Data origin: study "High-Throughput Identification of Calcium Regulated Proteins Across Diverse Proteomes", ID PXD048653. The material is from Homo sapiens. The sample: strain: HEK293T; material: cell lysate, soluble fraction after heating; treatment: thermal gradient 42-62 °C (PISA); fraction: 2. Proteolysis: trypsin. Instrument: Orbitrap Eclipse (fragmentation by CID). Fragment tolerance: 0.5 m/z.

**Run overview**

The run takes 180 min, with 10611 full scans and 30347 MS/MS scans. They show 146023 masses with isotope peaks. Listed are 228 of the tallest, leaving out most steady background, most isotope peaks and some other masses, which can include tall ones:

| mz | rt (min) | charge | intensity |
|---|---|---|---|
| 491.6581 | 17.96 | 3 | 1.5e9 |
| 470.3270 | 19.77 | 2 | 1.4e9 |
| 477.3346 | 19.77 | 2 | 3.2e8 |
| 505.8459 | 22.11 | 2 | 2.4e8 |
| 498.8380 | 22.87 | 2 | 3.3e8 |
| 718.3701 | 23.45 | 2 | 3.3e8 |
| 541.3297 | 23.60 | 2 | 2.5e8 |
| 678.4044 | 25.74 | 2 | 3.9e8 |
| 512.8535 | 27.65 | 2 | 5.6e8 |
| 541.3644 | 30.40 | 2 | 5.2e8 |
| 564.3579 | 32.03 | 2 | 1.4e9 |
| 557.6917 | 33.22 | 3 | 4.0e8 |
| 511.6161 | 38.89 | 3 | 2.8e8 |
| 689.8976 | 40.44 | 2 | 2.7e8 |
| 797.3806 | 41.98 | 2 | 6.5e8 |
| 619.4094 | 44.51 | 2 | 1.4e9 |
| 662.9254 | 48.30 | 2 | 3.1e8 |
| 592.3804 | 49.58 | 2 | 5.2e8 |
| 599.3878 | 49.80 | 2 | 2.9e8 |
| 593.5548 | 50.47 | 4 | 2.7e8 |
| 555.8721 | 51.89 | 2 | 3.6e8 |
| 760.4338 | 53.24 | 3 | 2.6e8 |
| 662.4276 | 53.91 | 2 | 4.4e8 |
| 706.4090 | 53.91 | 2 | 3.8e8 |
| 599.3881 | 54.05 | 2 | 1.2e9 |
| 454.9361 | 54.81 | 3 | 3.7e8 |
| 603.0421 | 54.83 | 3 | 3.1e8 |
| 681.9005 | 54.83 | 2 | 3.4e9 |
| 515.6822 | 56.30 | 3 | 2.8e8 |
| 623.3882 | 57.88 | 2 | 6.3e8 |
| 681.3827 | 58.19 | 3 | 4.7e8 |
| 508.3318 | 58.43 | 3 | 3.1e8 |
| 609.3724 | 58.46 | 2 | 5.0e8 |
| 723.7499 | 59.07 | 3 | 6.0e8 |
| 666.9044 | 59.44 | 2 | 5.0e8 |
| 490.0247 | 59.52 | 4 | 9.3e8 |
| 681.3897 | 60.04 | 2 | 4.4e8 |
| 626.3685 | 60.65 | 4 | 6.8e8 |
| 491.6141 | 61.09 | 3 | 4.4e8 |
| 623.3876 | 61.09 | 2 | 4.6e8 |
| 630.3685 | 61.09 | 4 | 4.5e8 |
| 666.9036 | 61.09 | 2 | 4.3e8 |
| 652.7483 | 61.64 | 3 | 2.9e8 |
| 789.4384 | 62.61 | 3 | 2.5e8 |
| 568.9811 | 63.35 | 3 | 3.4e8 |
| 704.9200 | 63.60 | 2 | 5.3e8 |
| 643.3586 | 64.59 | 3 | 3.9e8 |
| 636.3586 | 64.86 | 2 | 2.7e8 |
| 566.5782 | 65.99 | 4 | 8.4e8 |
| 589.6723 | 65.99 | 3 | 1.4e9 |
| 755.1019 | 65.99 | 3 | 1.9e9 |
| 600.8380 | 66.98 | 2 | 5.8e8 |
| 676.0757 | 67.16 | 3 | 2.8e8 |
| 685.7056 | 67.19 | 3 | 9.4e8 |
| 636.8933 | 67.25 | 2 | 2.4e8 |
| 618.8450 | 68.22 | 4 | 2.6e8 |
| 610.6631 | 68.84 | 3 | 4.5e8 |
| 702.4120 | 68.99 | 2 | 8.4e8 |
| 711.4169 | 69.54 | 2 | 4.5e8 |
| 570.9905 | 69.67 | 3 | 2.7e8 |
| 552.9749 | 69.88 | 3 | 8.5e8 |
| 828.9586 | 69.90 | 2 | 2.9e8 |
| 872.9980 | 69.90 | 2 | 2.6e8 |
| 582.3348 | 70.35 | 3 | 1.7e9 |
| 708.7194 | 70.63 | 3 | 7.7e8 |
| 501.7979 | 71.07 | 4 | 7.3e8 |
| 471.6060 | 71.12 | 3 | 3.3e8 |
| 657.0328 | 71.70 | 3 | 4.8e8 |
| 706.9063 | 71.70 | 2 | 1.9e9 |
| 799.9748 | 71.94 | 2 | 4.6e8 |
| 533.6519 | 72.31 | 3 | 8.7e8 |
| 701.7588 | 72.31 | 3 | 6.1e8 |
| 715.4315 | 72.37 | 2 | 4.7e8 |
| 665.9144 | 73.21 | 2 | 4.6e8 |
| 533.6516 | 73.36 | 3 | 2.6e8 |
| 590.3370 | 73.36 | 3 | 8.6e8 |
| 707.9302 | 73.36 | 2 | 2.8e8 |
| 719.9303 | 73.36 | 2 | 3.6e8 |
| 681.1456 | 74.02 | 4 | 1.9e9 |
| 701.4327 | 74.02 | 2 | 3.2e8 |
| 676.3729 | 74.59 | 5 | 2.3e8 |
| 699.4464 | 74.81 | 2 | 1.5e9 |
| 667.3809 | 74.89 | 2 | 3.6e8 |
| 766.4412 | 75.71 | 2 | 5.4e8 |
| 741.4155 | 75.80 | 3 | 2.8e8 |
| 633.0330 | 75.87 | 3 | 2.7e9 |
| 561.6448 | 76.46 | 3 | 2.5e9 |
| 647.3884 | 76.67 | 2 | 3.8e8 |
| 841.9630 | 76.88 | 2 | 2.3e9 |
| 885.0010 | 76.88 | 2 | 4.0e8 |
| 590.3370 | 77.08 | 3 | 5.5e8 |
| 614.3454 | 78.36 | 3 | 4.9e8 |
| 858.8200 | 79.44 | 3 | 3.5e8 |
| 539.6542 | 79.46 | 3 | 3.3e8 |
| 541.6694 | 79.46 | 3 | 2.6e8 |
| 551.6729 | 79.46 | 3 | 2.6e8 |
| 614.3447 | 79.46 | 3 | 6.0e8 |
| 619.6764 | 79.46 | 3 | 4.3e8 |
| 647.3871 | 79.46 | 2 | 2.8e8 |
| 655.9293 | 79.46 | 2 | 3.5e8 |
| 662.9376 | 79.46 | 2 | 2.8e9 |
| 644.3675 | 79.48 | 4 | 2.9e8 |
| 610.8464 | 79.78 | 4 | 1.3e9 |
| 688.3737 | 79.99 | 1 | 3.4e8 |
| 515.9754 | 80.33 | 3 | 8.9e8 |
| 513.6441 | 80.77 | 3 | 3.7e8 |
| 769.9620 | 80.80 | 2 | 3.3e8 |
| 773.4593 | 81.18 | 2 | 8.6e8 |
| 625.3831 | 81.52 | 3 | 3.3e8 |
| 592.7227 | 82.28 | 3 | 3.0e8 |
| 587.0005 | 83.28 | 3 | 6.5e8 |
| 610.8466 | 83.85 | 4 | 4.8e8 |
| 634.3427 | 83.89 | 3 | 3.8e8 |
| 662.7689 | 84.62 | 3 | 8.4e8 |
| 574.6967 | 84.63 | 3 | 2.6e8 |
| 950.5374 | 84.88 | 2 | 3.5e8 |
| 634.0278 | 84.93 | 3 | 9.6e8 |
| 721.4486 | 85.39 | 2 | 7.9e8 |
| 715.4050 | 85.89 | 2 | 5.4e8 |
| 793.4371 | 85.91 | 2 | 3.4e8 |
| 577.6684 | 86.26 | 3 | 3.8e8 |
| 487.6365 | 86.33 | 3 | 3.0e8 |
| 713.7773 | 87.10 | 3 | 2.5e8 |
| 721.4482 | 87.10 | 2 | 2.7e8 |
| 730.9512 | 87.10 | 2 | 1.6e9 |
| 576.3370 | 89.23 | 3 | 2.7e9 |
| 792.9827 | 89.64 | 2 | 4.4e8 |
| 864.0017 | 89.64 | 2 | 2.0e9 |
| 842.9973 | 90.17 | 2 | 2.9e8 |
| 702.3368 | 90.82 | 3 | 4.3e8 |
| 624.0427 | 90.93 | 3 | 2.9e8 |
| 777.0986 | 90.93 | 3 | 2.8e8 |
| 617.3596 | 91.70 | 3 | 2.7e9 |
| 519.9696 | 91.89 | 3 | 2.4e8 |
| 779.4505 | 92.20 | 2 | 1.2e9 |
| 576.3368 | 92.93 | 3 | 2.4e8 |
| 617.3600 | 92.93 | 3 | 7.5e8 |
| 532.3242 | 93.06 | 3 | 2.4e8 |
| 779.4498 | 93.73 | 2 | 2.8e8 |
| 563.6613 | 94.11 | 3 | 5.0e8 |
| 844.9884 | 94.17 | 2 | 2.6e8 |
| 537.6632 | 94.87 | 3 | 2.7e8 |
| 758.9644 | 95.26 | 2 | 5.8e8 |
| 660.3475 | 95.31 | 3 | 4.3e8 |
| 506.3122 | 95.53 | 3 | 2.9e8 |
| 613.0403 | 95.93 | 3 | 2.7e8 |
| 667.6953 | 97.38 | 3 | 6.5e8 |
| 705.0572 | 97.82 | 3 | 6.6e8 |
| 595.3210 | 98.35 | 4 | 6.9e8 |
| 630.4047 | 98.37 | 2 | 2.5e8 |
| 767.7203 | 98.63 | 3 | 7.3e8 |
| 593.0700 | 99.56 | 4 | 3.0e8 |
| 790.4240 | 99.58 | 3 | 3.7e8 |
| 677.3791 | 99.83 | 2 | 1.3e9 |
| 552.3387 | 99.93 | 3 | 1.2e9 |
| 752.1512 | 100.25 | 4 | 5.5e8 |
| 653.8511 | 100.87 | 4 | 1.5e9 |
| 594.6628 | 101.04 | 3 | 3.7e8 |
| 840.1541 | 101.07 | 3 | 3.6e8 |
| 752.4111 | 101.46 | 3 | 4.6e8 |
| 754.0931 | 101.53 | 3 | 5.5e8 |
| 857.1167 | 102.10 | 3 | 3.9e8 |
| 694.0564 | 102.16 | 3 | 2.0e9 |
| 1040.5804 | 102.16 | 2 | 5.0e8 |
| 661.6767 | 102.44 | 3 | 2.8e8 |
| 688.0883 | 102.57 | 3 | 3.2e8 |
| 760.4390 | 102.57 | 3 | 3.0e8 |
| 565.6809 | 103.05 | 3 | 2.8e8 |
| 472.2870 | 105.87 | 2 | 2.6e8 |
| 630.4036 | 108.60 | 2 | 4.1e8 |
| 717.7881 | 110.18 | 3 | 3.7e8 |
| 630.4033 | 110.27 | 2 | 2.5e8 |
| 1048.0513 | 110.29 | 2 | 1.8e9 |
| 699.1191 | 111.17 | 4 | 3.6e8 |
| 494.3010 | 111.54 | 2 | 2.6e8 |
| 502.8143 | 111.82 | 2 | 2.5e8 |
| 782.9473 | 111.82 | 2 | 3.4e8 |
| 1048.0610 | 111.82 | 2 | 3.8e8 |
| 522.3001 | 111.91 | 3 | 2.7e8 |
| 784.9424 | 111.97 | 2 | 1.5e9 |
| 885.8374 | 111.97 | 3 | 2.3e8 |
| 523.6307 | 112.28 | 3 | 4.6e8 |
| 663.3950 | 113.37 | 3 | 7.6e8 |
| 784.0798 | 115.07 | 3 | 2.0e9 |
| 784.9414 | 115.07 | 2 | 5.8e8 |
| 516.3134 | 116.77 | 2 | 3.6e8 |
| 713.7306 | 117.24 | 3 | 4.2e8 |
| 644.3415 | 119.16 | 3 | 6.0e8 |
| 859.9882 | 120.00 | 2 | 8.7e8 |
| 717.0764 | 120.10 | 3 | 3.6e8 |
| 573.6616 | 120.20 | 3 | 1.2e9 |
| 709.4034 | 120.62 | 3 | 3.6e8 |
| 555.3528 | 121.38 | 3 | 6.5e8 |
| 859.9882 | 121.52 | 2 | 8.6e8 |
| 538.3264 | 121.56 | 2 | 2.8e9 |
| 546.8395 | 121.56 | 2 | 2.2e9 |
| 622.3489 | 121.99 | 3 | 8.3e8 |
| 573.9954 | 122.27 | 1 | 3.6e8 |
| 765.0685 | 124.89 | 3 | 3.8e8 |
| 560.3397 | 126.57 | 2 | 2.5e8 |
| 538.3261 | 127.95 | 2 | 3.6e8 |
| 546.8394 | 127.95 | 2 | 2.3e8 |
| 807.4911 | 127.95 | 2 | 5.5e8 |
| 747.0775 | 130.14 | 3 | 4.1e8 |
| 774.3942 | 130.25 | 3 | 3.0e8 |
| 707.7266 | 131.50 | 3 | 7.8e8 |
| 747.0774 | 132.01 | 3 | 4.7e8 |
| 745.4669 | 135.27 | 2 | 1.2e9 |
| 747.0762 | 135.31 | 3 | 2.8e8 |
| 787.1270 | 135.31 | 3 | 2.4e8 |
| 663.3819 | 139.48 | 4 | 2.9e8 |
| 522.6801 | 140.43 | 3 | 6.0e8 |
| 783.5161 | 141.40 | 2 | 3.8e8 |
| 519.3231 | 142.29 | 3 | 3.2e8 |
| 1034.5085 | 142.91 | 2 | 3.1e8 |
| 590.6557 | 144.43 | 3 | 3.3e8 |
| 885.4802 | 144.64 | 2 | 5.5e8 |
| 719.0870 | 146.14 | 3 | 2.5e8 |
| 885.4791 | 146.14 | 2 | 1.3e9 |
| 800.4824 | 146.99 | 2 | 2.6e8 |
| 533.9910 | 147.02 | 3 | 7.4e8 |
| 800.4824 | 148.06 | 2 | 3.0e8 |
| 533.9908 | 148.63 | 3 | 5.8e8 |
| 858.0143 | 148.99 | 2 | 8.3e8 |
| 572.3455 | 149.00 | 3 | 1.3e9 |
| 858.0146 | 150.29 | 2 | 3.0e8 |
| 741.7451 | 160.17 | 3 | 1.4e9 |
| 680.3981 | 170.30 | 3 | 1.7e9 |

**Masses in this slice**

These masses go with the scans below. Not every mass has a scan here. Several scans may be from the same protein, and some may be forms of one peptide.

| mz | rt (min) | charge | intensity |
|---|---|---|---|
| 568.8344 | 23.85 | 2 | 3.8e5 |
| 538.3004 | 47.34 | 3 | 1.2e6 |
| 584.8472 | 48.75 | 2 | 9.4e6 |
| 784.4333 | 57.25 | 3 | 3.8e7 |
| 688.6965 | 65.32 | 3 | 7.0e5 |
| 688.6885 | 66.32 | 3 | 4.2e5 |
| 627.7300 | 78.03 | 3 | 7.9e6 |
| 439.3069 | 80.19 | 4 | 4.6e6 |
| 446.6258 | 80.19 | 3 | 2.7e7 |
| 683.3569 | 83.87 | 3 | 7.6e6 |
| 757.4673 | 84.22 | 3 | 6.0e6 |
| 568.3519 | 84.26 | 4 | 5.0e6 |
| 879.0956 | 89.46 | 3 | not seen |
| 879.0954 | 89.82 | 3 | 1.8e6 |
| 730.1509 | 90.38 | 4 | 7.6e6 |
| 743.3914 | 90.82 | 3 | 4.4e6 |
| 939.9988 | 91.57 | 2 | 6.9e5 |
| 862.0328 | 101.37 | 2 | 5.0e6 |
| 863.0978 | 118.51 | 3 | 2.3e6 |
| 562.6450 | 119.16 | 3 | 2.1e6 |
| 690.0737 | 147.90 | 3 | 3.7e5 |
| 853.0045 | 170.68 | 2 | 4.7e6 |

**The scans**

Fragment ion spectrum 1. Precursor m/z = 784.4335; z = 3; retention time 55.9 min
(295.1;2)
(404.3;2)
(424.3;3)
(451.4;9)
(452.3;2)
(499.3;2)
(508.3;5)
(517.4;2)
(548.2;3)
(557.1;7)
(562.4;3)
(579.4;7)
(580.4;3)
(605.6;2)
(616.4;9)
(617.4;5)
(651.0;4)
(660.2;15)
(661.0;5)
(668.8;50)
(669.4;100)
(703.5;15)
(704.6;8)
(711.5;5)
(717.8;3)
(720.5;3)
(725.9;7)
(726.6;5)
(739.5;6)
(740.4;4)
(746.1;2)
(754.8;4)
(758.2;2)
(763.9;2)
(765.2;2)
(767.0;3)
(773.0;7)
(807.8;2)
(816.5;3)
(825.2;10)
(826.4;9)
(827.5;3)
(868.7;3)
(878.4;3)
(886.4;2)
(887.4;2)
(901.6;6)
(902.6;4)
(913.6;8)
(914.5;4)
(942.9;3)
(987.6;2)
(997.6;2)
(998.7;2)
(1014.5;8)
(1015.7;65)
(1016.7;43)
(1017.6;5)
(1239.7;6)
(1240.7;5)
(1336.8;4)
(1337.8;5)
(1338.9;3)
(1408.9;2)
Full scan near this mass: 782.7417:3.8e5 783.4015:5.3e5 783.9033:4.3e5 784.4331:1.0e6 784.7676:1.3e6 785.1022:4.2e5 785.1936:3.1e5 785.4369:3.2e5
Peptide candidates:
1. (+304.21)-VLVSPTNPPGATSSC(+57.02)QK(+304.21)	0.99
Marked peaks:
ion	m/z
y1	451.4
y2	579.4
y3	739.5
y4	826.4
y5	913.6
y6	1014.5
y9	1239.7
y10	1336.8
y10 2+	668.8
y11 2+	725.9
y13 2+	825.2
y14 2+	868.7
b1	404.3
b2	517.4
b3	616.4
b4	703.5
b6	901.6
b7	1015.7
b9 2+	605.6
b11	1337.8
y2-NH3	562.4
b7-NH3	998.7
y1 M+1	452.3
y2 M+1	580.4
b4 M+1	704.6
y3 M+1	740.4
y4 M+1	827.5
b6 M+1	902.6
y5 M+1	914.5
b7 M+1	1016.7
y9 M+1	1240.7
b11 M+1	1338.9

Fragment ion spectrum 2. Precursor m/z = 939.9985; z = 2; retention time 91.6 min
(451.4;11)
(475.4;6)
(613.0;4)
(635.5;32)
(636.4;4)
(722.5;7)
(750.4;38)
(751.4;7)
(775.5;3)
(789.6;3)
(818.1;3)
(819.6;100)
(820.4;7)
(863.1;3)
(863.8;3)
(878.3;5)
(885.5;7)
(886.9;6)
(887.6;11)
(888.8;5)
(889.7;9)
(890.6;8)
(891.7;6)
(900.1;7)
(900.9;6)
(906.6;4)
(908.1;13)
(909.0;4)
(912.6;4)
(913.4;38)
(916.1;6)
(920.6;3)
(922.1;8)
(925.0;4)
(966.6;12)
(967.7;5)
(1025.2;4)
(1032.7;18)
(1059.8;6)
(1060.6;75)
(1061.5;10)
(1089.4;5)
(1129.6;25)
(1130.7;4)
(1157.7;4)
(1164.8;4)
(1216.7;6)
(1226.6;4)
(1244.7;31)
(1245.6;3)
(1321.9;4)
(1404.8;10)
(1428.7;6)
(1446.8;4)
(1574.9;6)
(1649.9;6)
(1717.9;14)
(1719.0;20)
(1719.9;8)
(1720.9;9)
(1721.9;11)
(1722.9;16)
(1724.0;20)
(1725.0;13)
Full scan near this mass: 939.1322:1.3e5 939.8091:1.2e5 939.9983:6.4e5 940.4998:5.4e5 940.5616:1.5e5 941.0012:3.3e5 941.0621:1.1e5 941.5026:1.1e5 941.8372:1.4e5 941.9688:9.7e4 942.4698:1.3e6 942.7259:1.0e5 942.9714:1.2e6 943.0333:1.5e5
Peptide candidates:
1. (+304.21)-GIC(+57.02)DYFPSPSK(+304.21)	0.99
Marked peaks:
ion	m/z
y1	451.4
y3	635.5
y4	722.5
y5	819.6
y6	966.6
y7	1129.6
y8	1244.7
y9	1404.8
b2	475.4
b4	750.4
b5	913.4
b6	1060.6
b7	1157.7
b10	1428.7
a5	885.5
a6	1032.7
a8	1216.7
y3 M+1	636.4
b4 M+1	751.4
y5 M+1	820.4
y6 M+1	967.7
b6 M+1	1061.5
y7 M+1	1130.7
y8 M+1	1245.6

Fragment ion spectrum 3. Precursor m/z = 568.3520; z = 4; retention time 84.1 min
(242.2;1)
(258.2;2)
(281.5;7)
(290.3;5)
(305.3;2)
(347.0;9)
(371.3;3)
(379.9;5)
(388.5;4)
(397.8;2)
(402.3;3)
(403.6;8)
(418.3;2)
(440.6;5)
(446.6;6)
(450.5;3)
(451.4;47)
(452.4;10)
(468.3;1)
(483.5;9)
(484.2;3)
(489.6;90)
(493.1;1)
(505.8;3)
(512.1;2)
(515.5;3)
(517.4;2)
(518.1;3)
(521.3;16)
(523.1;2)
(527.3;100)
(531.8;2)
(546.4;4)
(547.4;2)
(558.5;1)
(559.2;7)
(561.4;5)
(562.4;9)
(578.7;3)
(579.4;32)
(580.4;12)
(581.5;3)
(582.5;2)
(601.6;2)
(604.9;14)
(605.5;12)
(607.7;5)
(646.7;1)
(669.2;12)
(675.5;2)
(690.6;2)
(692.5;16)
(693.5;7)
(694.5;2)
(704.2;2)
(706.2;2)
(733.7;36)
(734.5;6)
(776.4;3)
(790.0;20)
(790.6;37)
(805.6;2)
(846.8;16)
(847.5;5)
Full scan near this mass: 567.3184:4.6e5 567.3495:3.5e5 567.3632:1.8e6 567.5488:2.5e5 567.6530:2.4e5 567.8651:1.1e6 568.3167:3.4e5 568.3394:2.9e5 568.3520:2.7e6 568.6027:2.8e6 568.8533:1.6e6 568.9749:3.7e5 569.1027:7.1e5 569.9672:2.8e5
Peptide candidates:
1. (+304.21)-LQTEK(+304.21)QELLQK(+304.21)	0.99
Marked peaks:
ion	m/z
y1	451.4
y2	579.4
y3	692.5
y3 2+	347.0
y4	805.6
y4 2+	403.6
b2	546.4
b4	776.4
b5 2+	604.9
b6 2+	669.2
b7 2+	733.7
b8 2+	790.0
b9 2+	846.8
y2-H2O	561.4
y2-NH3	562.4
y1 M+1	452.4
y2 M+1	580.4
y3 M+1	693.5

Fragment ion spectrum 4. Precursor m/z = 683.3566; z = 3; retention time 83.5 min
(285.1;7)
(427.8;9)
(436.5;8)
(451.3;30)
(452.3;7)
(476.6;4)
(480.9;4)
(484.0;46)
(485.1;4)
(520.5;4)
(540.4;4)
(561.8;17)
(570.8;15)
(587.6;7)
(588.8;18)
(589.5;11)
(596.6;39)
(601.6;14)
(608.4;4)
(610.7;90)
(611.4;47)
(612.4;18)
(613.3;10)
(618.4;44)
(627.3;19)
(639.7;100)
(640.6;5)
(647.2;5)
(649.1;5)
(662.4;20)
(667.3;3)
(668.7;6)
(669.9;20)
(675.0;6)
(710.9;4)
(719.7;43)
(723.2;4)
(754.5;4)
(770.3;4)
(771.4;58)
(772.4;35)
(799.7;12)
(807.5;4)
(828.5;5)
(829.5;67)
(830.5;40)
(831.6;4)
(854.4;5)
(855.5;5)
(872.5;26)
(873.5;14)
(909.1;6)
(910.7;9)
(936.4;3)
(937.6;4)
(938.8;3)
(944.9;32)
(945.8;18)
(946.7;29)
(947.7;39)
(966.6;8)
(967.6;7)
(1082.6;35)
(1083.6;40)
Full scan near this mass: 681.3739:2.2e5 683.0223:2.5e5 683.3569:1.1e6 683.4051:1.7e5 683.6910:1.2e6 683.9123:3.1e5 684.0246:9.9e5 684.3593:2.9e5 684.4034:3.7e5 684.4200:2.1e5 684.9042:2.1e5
Peptide candidates:
1. (+304.21)-MGYDTPLHFAC(+57.02)K(+304.21)	0.99
Marked peaks:
ion	m/z
y1	451.3
y2	611.4
y4	829.5
y5	966.6
y5 2+	484.0
y6 2+	540.4
y7 2+	588.8
y8 2+	639.7
b4	771.4
b5	872.5
b7	1082.6
b8 2+	610.7
b10 2+	719.7
b11 2+	799.7
b5-H2O	854.4
b8-H2O 2+	601.6
b9-H2O 2+	675.0
y1 M+1	452.3
y2 M+1	612.4
b4 M+1	772.4
y4 M+1	830.5
b5 M+1	873.5

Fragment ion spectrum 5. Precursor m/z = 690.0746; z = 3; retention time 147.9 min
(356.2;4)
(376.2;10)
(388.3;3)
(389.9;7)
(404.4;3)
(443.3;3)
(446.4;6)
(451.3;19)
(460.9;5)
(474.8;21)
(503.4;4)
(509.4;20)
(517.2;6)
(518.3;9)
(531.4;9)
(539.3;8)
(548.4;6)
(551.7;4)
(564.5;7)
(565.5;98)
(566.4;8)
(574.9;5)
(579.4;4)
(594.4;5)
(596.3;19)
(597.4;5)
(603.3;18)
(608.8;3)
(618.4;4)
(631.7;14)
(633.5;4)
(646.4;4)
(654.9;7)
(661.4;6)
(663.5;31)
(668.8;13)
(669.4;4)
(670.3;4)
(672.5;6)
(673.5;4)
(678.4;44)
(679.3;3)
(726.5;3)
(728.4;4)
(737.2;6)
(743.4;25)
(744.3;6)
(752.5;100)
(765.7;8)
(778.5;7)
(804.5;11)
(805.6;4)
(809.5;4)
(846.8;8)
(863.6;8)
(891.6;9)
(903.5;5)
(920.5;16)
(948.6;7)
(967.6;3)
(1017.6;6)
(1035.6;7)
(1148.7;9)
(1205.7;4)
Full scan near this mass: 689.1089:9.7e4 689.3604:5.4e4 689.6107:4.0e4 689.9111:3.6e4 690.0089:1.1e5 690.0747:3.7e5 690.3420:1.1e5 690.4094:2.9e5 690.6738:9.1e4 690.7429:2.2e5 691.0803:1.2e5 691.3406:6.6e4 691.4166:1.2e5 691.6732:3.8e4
Peptide candidates:
1. (+304.21)-VVQM(+15.99)LGSLGGQINK(+304.21)	0.99
Marked peaks:
ion	m/z
y1	451.3
y2	565.5
y3	678.4
y5	863.6
y6	920.5
b1	404.4
b2	503.4
b4	778.5
b5	891.6
b6	948.6
b6 2+	474.8
b7	1035.6
b7 2+	518.3
b8	1148.7
b8 2+	574.9
b9	1205.7
b9 2+	603.3
b10 2+	631.7
b12 2+	752.5
b13 2+	809.5
y2-NH3	548.4
y3-NH3	661.4
y6-NH3	903.5
b7-H2O 2+	509.4
b12-H2O 2+	743.4
a1	376.2
y2 M+1	566.4
y3 M+1	679.3

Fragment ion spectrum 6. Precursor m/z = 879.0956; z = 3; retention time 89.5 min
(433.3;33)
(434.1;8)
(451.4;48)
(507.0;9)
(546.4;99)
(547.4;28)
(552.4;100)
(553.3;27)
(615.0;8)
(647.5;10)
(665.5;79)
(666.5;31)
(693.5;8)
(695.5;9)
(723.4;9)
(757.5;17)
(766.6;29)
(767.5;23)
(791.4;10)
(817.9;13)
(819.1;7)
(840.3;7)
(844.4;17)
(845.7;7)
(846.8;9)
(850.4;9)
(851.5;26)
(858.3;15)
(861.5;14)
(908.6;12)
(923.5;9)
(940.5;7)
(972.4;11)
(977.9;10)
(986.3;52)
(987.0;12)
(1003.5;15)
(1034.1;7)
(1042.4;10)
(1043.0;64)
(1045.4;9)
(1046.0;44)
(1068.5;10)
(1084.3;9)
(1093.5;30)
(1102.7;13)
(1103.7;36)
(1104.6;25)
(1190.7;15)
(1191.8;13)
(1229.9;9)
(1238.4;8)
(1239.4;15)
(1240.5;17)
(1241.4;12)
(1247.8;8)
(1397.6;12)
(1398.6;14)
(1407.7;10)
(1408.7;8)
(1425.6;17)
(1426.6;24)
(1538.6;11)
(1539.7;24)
Peptide candidates:
1. (+304.21)-QIPNSC(+57.02)VSGC(+57.02)C(+57.02)C(+57.02)GWLTK(+304.21)	0.99
Marked peaks:
ion	m/z
y1	451.4
y2	552.4
y3	665.5
y4	851.5
y5	908.6
y6	1068.5
y7 2+	615.0
y9 2+	723.4
y15 2+	1045.4
b1	433.3
b2	546.4
b4	757.5
b5	844.4
b7	1103.7
b8	1190.7
b9	1247.8
b10	1407.7
b14 2+	986.3
b15 2+	1042.4
y3-H2O	647.5
b1 M+1	434.1
b2 M+1	547.4
y2 M+1	553.3
y3 M+1	666.5
b7 M+1	1104.6
b8 M+1	1191.8
b10 M+1	1408.7

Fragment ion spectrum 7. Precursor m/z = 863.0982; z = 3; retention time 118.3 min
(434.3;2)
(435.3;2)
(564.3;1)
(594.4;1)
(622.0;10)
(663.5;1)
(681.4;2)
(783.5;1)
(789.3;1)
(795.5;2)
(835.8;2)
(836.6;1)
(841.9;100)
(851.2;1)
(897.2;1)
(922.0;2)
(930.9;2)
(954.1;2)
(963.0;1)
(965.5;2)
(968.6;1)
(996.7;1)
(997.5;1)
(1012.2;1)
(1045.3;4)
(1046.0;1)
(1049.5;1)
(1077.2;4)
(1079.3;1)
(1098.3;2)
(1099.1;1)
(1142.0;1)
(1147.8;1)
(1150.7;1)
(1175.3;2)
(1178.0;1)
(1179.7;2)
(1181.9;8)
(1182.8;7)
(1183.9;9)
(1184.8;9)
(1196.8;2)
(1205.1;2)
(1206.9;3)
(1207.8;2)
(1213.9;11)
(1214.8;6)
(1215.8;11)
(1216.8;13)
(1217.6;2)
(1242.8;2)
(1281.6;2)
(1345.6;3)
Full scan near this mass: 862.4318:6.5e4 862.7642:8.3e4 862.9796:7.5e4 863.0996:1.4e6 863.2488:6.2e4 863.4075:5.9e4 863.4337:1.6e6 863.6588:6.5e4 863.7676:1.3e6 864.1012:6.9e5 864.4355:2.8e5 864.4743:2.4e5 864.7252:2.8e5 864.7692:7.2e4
Peptide candidates:
1. (+304.21)-EC(+57.02)SPW(+31.99)M(+15.99)SDFK(+304.21)VEFLR	0.35
2. other	0.65
Marked peaks:
ion	m/z
y7 2+	622.0
b3	681.4
b8	1345.6
b12 2+	1077.2

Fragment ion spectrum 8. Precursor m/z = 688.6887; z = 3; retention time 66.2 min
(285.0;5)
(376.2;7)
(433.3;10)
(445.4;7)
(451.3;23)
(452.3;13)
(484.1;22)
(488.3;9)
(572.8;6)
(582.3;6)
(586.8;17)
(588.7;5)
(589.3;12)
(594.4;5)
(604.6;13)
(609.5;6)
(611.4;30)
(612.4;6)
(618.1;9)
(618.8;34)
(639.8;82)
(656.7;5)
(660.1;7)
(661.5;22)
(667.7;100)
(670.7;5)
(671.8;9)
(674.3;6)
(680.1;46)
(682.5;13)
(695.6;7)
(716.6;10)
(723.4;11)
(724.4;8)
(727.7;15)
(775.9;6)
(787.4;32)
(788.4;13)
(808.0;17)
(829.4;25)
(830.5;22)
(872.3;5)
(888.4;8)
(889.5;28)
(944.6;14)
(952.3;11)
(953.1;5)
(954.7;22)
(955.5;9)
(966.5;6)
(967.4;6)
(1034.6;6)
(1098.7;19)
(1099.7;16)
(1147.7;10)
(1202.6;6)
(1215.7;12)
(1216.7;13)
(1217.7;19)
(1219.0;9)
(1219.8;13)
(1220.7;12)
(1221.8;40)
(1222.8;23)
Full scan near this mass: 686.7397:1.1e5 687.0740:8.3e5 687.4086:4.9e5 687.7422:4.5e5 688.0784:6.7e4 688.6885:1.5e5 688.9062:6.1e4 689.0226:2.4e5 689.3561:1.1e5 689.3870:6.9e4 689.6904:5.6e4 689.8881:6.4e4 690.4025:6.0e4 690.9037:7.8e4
Relative to scan 4, the neutral mass is about 16.00 Da heavier. The peaks in common include that scan's y1, y2, y4, y5 and y8 2+. Shifted by that mass, divided by the ion's charge: that scan's b4 to 787.4, b5 to 888.4, b7 to 1098.7, b8 2+ to 618.8, b10 2+ to 727.7.
Peptide candidates:
1. (+304.21)-M(+15.99)GYDTPLHFAC(+57.02)K(+304.21)	0.99
Marked peaks:
ion	m/z
y1	451.3
y2	611.4
y3	682.5
y4	829.4
y5	966.5
y8 2+	639.8
b4	787.4
b5	888.4
b7	1098.7
b8 2+	618.8
b10 2+	727.7
y1-H2O	433.3
y2-NH3	594.4
b8-H2O	1217.7
b8-H2O 2+	609.5
y5 2+ or b6-H2O 2+	484.1
y2 M+1	612.4
b4 M+1	788.4
b7 M+1	1099.7

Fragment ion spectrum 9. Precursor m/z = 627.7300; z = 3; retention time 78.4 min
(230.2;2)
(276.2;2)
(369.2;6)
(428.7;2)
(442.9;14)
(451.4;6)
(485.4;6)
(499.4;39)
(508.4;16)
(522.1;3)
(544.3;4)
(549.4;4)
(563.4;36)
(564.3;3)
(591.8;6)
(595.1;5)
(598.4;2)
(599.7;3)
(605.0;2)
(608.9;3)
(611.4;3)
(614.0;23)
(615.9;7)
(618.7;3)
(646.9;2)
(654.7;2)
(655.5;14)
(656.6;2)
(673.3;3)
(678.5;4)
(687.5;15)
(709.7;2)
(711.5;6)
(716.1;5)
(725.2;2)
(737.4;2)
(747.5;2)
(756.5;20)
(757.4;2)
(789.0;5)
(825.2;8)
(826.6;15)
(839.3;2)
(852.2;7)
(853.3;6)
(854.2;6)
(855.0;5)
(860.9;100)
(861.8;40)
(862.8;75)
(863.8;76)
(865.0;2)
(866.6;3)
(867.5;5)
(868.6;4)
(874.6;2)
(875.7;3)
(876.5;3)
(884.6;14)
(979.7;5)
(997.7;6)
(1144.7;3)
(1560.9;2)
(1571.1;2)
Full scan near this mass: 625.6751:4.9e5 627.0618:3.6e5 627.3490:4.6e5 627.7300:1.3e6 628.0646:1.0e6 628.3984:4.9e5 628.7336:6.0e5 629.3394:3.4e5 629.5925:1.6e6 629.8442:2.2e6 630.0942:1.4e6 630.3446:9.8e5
Peptide candidates:
1. (+304.21)-K(+304.21)FIQTFGK(+304.21)	0.99
Marked peaks:
ion	m/z
y1	451.4
y2	508.4
y3	655.5
y4	756.5
y7	1144.7
b4 2+	563.4
b5 2+	614.0
b6 2+	687.5
b7 2+	716.1
b5-H2O 2+	605.0
b6-H2O 2+	678.5
y5 2+ or b2 2+	442.9
y6 2+ or b3 2+	499.4
y5 or b2	884.6
y3 M+1	656.6
y4 M+1	757.4

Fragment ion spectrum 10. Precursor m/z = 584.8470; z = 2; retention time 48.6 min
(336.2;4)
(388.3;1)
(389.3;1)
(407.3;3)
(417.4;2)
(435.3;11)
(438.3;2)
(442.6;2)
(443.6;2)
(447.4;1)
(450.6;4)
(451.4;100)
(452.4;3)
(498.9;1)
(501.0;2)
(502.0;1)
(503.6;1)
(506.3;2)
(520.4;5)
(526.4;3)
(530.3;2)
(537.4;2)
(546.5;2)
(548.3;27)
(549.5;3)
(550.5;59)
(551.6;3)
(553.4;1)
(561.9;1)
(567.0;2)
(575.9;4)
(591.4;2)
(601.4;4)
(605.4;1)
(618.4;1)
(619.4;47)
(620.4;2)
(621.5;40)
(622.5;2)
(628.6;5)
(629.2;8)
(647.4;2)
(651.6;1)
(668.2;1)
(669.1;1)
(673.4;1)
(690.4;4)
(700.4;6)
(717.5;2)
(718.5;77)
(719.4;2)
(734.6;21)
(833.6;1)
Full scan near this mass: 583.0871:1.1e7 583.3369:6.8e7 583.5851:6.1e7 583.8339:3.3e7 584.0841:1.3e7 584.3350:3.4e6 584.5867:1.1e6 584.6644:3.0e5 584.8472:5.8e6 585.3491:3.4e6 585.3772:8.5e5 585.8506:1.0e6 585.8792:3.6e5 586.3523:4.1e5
Peptide candidates:
1. GDYVLAVK(+304.21)	0.99
Marked peaks:
ion	m/z
y1	451.4
y2	550.5
y3	621.5
y4	734.6
b3	336.2
b4	435.3
b5	548.3
b6	619.4
b7	718.5
b6-H2O	601.4
b7-H2O	700.4
a4	407.3
a7	690.4
parent-H2O 2+	575.9
y1 M+1	452.4
b5 M+1	549.5
y2 M+1	551.6
b6 M+1	620.4
y3 M+1	622.5
b7 M+1	719.4

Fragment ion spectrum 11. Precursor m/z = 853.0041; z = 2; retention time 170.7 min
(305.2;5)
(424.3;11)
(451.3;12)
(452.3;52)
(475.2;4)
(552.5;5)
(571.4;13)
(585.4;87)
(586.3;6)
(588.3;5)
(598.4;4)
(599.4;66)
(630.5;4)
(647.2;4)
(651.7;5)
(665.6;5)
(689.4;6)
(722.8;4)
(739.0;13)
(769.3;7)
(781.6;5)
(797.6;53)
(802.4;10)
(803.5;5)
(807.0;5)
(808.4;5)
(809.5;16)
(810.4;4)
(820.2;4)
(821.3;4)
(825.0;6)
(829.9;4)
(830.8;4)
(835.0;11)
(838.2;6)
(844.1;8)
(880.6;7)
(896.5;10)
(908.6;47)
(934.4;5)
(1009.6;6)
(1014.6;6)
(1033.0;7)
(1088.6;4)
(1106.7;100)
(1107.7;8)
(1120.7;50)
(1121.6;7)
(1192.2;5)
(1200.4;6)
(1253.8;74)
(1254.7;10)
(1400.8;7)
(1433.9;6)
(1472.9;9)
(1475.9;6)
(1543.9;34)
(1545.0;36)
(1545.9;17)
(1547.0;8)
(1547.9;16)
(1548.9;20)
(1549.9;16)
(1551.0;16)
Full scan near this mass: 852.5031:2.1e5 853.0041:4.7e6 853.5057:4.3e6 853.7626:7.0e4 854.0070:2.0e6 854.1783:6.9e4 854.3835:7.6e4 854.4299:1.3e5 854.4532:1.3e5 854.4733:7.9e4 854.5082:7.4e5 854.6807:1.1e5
Peptide candidates:
1. (+304.21)-FFPLVPDLLSPR	0.99
Marked peaks:
ion	m/z
y5	585.4
y7	797.6
y8	896.5
y9	1009.6
y10	1106.7
y11	1253.8
b1	452.3
b2	599.4
b4	809.5
b5	908.6
b7	1120.7
b10	1433.9
y10-H2O	1088.6
a1	424.3
a2	571.4
a4	781.6
a5	880.6
parent-H2O 2+	844.1
y5 M+1	586.3
b4 M+1	810.4
y10 M+1	1107.7
b7 M+1	1121.6
y11 M+1	1254.7

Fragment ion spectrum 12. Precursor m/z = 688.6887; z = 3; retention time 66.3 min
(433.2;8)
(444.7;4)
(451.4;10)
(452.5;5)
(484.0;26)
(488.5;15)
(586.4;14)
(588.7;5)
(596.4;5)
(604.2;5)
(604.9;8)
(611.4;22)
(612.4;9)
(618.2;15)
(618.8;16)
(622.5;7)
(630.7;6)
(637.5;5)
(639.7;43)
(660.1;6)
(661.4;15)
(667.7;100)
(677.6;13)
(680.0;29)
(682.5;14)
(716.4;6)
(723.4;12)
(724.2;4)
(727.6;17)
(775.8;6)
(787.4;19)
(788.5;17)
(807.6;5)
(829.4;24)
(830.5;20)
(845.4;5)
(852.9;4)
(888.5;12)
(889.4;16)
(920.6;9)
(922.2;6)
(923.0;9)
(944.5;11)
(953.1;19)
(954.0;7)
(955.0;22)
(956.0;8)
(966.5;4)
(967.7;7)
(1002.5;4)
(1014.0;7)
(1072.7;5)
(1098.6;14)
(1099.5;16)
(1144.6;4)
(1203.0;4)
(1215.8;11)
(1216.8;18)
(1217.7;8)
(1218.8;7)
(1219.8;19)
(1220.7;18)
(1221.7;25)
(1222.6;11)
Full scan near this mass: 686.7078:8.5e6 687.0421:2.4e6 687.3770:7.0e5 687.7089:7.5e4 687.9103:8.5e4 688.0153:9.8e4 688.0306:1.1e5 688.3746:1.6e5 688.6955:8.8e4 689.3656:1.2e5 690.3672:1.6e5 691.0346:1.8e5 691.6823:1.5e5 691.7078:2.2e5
The same precursor as scan 8 and at about the same time. Shared peaks include that scan's b7, b10 2+, y1, y2, y3, y4, y5 and y8 2+.
Peptide candidates:
1. (+304.21)-M(+15.99)GYDTPLHFAC(+57.02)K(+304.21)	0.99
Marked peaks:
ion	m/z
y1	451.4
y2	611.4
y3	682.5
y4	829.4
y5	966.5
y5 2+	484.0
y8 2+	639.7
b4	787.4
b5	888.5
b7	1098.6
b8 2+	618.2
b10 2+	727.6
y2 M+1	612.4

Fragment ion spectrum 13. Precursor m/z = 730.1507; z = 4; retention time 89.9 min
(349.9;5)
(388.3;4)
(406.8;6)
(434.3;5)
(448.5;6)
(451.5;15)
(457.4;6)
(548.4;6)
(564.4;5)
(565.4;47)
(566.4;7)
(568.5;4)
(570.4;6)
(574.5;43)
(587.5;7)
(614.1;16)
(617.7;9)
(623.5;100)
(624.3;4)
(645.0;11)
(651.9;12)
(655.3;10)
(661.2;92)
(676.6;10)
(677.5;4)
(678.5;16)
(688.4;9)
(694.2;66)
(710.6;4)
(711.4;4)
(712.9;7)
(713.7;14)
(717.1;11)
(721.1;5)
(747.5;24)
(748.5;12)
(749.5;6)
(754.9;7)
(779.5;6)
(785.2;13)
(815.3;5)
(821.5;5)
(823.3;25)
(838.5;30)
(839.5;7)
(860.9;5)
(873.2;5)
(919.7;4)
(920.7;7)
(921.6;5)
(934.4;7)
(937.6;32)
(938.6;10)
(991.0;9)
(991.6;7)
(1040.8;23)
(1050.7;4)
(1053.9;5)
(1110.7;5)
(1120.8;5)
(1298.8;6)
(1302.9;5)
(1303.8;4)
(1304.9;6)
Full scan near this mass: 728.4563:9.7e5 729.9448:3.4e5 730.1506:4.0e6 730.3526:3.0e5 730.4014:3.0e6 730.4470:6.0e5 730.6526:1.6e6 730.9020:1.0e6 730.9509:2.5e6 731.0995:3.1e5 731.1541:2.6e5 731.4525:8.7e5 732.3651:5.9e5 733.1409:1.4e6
Peptide candidates:
1. (+304.21)-QHQNTMEDK(+304.21)FIVC(+57.02)LNK(+304.21)	0.99
Marked peaks:
ion	m/z
y1	451.5
y2	565.4
y3	678.5
y4	838.5
y5	937.6
y6	1050.7
y9 2+	873.2
y13 2+	1110.7
b2	570.4
b3 2+	349.9
b4 2+	406.8
b5 2+	457.4
b7 2+	587.5
b8 2+	645.0
b9 3+	574.5
b10 3+	623.5
b11 2+	991.0
b11 3+	661.2
b12 2+	1040.8
b12 3+	694.2
b13 2+	1120.8
b13 3+	747.5
b14 3+	785.2
y1-NH3	434.3
y2-NH3	548.4
y4-NH3	821.5
y5-NH3	920.7
b15 3+ or y15-H2O 3+	823.3
y2 M+1	566.4
y4 M+1	839.5
y5-NH3 M+1	921.6
y5 M+1	938.6

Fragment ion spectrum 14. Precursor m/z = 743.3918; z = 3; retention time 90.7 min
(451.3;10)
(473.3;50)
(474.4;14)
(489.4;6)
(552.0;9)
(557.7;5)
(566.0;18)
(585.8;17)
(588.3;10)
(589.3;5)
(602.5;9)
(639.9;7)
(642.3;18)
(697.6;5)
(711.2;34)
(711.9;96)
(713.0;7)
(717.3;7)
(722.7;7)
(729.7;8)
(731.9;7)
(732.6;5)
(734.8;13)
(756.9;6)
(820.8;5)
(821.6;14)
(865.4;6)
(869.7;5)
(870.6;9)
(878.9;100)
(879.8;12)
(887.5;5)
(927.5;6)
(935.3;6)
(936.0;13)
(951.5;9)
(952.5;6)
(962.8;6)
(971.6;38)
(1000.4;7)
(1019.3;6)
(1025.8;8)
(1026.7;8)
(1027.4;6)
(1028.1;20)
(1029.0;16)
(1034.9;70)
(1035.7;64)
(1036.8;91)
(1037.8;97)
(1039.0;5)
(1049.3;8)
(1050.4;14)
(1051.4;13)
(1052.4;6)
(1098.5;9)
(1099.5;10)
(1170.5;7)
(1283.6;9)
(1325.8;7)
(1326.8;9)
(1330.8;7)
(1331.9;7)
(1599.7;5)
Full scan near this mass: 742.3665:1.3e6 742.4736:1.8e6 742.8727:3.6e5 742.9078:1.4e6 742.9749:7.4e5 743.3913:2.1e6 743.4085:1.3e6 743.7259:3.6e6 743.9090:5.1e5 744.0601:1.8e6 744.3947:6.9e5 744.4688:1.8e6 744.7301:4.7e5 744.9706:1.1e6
Peptide candidates:
1. (+304.21)-AIIRENEFSFEDNAIR	0.99
Marked peaks:
ion	m/z
y4	473.3
y5	588.3
y6	717.3
y8	951.5
y9	1098.5
b2	489.4
b3	602.5
b5	887.5
b7 2+	566.0
b11 2+	820.8
b12 2+	878.9
b13 2+	935.3
b15 2+	1027.4
y14 2+ or b5-NH3	870.6
y4 M+1	474.4
y8 M+1	952.5

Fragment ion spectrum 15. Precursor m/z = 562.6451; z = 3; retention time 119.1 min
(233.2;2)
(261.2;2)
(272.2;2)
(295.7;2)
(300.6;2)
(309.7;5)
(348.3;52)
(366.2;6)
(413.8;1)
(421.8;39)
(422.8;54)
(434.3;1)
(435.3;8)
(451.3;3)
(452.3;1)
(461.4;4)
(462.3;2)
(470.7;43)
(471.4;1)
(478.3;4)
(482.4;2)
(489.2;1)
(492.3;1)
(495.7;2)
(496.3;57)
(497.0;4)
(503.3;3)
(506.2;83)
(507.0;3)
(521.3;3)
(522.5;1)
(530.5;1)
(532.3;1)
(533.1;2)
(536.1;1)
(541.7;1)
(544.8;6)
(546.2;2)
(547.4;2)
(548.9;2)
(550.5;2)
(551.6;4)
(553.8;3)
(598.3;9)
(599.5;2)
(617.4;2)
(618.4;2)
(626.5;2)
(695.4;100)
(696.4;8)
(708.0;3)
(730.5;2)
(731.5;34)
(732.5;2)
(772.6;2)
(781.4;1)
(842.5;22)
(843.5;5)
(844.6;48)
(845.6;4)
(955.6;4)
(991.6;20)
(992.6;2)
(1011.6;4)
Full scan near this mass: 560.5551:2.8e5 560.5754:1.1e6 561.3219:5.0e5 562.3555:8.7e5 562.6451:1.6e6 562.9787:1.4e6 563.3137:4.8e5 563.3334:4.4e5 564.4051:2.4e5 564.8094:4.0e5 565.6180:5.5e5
Peptide candidates:
1. (+304.21)-ESPLLFPYYPR	0.99
Marked peaks:
ion	m/z
y3	435.3
y4	598.3
y5	695.4
y5 2+	348.3
y6	842.5
y6 2+	421.8
y7	955.6
y7 2+	478.3
b2	521.3
b3	618.4
b4	731.5
b5	844.6
b5 2+	422.8
b6	991.6
b6 2+	496.3
b7 2+	544.8
b9 2+	708.0
b2-H2O	503.3
b8-H2O 2+	617.4
y4 M+1	599.5
y5 M+1	696.4
b4 M+1	732.5
y6 M+1	843.5
b5 M+1	845.6
b6 M+1	992.6

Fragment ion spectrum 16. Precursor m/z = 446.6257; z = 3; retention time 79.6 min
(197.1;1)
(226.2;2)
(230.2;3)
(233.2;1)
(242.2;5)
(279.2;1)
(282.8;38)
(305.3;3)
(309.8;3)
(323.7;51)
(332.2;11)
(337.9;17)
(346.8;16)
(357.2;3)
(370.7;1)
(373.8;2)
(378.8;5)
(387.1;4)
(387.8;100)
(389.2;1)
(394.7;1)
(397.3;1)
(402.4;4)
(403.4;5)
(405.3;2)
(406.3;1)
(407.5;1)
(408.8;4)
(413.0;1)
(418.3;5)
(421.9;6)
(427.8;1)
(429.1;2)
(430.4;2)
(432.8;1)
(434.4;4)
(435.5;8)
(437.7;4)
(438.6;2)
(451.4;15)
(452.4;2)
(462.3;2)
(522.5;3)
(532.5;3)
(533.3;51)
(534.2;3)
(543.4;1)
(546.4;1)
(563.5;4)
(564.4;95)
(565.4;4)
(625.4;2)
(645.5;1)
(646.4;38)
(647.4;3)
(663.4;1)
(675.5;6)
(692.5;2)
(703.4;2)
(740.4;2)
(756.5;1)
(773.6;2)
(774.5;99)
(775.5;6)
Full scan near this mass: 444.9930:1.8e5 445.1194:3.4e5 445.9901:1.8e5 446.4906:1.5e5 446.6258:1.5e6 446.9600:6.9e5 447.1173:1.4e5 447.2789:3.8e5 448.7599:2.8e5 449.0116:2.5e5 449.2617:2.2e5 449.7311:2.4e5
Peptide candidates:
1. (+304.21)-DLLGALK(+304.21)	0.40
2. (+304.21)-DILGALK(+304.21)	0.40
3. (+304.21)-LLDGALK(+304.21)	0.10
Marked peaks for the leading candidate:
ion	m/z
y1	451.4
y2	564.4
y2 2+	282.8
y4 2+	346.8
y5 2+	403.4
b2	533.3
b3	646.4
b3 2+	323.7
b4	703.4
b5	774.5
b5 2+	387.8
y4-H2O 2+	337.9
b5-H2O 2+	378.8
b6-H2O 2+	435.5
y1 M+1	452.4
b2 M+1	534.2
y2 M+1	565.4
b3 M+1	647.4
b5 M+1	775.5

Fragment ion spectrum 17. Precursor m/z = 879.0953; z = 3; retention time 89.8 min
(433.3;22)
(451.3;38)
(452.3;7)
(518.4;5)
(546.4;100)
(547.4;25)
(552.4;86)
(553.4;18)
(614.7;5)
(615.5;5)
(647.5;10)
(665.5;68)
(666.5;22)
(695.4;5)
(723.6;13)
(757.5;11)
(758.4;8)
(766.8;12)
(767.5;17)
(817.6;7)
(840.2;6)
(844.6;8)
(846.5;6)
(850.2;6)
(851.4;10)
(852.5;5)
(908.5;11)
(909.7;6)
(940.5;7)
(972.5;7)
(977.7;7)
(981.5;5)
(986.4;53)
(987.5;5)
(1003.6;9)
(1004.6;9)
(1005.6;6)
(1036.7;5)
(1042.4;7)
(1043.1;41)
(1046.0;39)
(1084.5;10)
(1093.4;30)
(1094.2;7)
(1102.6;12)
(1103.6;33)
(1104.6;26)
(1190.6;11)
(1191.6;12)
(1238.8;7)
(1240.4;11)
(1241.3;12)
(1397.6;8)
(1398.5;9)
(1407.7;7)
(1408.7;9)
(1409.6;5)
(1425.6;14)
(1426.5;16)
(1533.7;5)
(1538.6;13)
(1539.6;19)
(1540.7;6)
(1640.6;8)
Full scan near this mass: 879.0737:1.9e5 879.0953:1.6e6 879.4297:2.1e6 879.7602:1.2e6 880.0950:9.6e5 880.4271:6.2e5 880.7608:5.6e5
Same precursor as scan 6 and at about the same time. The peaks in common include that scan's b14 2+, b15 2+, y1, y2, y3, y4, y5 and y9 2+.
Peptide candidates:
1. (+304.21)-QIPNSC(+57.02)VSGC(+57.02)C(+57.02)C(+57.02)GWLTK(+304.21)	0.99
Marked peaks:
ion	m/z
y1	451.3
y2	552.4
y3	665.5
y4	851.4
y5	908.5
y9 2+	723.6
y10 2+	766.8
b1	433.3
b2	546.4
b4	757.5
b5	844.6
b7	1103.6
b8	1190.6
b10	1407.7
b14 2+	986.4
b15 2+	1042.4
b16 2+	1093.4
y3-H2O	647.5
a2	518.4
y1 M+1	452.3
b2 M+1	547.4
y2 M+1	553.4
y3 M+1	666.5
y4 M+1	852.5
y5 M+1	909.7
b7 M+1	1104.6

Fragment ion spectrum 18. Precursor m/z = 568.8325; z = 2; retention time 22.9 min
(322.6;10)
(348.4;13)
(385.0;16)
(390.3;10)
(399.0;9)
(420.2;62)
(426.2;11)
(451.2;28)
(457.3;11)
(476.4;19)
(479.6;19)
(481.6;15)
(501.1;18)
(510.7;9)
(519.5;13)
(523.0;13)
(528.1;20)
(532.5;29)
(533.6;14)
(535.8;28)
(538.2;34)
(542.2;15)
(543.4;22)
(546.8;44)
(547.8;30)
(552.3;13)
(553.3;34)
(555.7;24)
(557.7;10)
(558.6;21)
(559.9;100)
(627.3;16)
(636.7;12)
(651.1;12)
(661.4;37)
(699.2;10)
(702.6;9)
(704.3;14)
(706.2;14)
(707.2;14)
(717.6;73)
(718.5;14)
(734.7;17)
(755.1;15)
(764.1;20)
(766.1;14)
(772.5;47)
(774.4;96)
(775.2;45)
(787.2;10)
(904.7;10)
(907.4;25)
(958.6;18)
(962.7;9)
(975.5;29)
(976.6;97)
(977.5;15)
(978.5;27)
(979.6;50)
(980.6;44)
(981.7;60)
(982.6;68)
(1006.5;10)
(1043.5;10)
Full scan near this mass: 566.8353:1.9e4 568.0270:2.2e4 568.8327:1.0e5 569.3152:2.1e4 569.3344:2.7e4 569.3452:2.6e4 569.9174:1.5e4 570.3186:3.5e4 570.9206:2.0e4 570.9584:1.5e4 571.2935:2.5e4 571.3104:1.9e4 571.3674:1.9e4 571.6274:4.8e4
Peptide candidates:
1. (+304.21)-DQILTSR	0.90
Marked peaks:
ion	m/z
y4	476.4
y6	717.6
b1	420.2
b3	661.4
b4	774.4
b6	962.7
parent-H2O 2+	559.9
y6 M+1	718.5
b4 M+1	775.2

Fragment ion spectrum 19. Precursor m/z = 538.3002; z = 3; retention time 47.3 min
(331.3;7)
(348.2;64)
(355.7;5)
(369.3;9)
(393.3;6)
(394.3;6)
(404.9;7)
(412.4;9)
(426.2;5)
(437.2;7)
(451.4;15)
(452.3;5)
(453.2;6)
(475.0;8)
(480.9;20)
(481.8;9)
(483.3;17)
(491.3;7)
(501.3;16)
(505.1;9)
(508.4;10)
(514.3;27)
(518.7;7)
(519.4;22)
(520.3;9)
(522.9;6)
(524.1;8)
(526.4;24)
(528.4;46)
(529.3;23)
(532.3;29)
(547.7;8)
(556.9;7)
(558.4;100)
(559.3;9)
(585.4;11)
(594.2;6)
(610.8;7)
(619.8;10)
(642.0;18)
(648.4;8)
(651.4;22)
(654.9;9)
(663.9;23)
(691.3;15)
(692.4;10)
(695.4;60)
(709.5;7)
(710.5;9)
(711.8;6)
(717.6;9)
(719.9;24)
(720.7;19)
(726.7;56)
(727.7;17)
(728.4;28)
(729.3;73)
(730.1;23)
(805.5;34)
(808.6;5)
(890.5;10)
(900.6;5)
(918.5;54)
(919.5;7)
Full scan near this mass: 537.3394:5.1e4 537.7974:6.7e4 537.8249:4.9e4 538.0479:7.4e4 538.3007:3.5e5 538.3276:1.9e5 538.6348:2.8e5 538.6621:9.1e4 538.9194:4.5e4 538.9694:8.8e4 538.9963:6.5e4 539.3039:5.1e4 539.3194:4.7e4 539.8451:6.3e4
Peptide candidates:
1. (+304.21)-AW(+31.99)GPGLHGGIVGR	0.85
2. other	0.15
Marked peaks:
ion	m/z
y3	331.3
y5	501.3
y6	558.4
y7	695.4
y8	808.6
y8 2+	404.9
b3	651.4
b5	805.5
b6	918.5
b7 2+	528.4
b8 2+	556.9
b9 2+	585.4
b10 2+	642.0
b12 2+	719.9
y5-H2O	483.3
b6-H2O	900.6
b7-H2O 2+	519.4
y7 2+ or a1	348.2
y6 M+1	559.3
b6 M+1	919.5

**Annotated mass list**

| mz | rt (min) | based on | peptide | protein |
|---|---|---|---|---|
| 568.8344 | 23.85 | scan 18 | (+304.21)-DQILTSR | ANKLE2 |
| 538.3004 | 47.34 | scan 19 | (+304.21)-AW(+31.99)GPGLHGGIVGR | FLNB |
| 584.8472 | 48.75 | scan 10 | GDYVLAVK(+304.21) | FLNB |
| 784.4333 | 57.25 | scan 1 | (+304.21)-VLVSPTNPPGATSSC(+57.02)QK(+304.21) | USO1 |
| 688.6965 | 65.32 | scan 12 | (+304.21)-M(+15.99)GYDTPLHFAC(+57.02)K(+304.21) | ANKLE2 |
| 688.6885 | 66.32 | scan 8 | (+304.21)-M(+15.99)GYDTPLHFAC(+57.02)K(+304.21) | ANKLE2 |
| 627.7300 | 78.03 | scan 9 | (+304.21)-K(+304.21)FIQTFGK(+304.21) | PRKDC |
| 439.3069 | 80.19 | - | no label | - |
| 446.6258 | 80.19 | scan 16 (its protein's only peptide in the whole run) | (+304.21)-DLLGALK(+304.21) (only a guess) | FEM1C (or a close relative), if the peptide is right (rests on one peptide) |
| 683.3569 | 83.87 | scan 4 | (+304.21)-MGYDTPLHFAC(+57.02)K(+304.21) | ANKLE2 |
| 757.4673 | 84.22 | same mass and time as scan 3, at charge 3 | (+304.21)-LQTEK(+304.21)QELLQK(+304.21) | USO1 |
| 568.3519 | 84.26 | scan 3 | (+304.21)-LQTEK(+304.21)QELLQK(+304.21) | USO1 |
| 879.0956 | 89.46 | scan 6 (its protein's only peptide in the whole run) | (+304.21)-QIPNSC(+57.02)VSGC(+57.02)C(+57.02)C(+57.02)GWLTK(+304.21) | DCAF16 (rests on one peptide) |
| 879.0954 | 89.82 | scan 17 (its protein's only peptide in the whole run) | (+304.21)-QIPNSC(+57.02)VSGC(+57.02)C(+57.02)C(+57.02)GWLTK(+304.21) | DCAF16 (rests on one peptide) |
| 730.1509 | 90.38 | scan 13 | (+304.21)-QHQNTMEDK(+304.21)FIVC(+57.02)LNK(+304.21) | PRKDC |
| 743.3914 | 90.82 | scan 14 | (+304.21)-AIIRENEFSFEDNAIR | CHD4 |
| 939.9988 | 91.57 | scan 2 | (+304.21)-GIC(+57.02)DYFPSPSK(+304.21) | ANKLE2 |
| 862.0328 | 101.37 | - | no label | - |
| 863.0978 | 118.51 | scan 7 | (+304.21)-EC(+57.02)SPW(+31.99)M(+15.99)SDFK(+304.21)VEFLR (only a guess) | PRKDC, if the peptide is right |
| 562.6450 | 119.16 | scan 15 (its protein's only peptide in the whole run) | (+304.21)-ESPLLFPYYPR | ANAPC4 (rests on one peptide) |
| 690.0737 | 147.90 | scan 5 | (+304.21)-VVQM(+15.99)LGSLGGQINK(+304.21) | PRKDC |
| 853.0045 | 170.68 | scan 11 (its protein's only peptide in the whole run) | (+304.21)-FFPLVPDLLSPR | HEMK2 (rests on one peptide) |

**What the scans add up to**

- Scans 1 and 3: 2 peptides of General vesicular transport factor p115 (USO1, O60763). These scans cover residues 289-305 and 811-821 of its 962 residues.
- Scans 2, 4, 8, 12 and 18: 3 peptides of Ankyrin repeat and LEM domain-containing protein 2 (ANKLE2, Q86XL3). These scans cover residues 252-262, 410-421 and 760-766 of its 938 residues.
- Scans 5, 9 and 13: 3 peptides of DNA-dependent protein kinase catalytic subunit (PRKDC, P78527). These scans cover residues 855-868, 2351-2366 and 3631-3638 of its 4128 residues. Scan 7 may belong here too.
- Scans 10 and 19: 2 peptides of Filamin-B (FLNB, O75369). These scans cover residues 554-566 and 2579-2586 of its 2602 residues.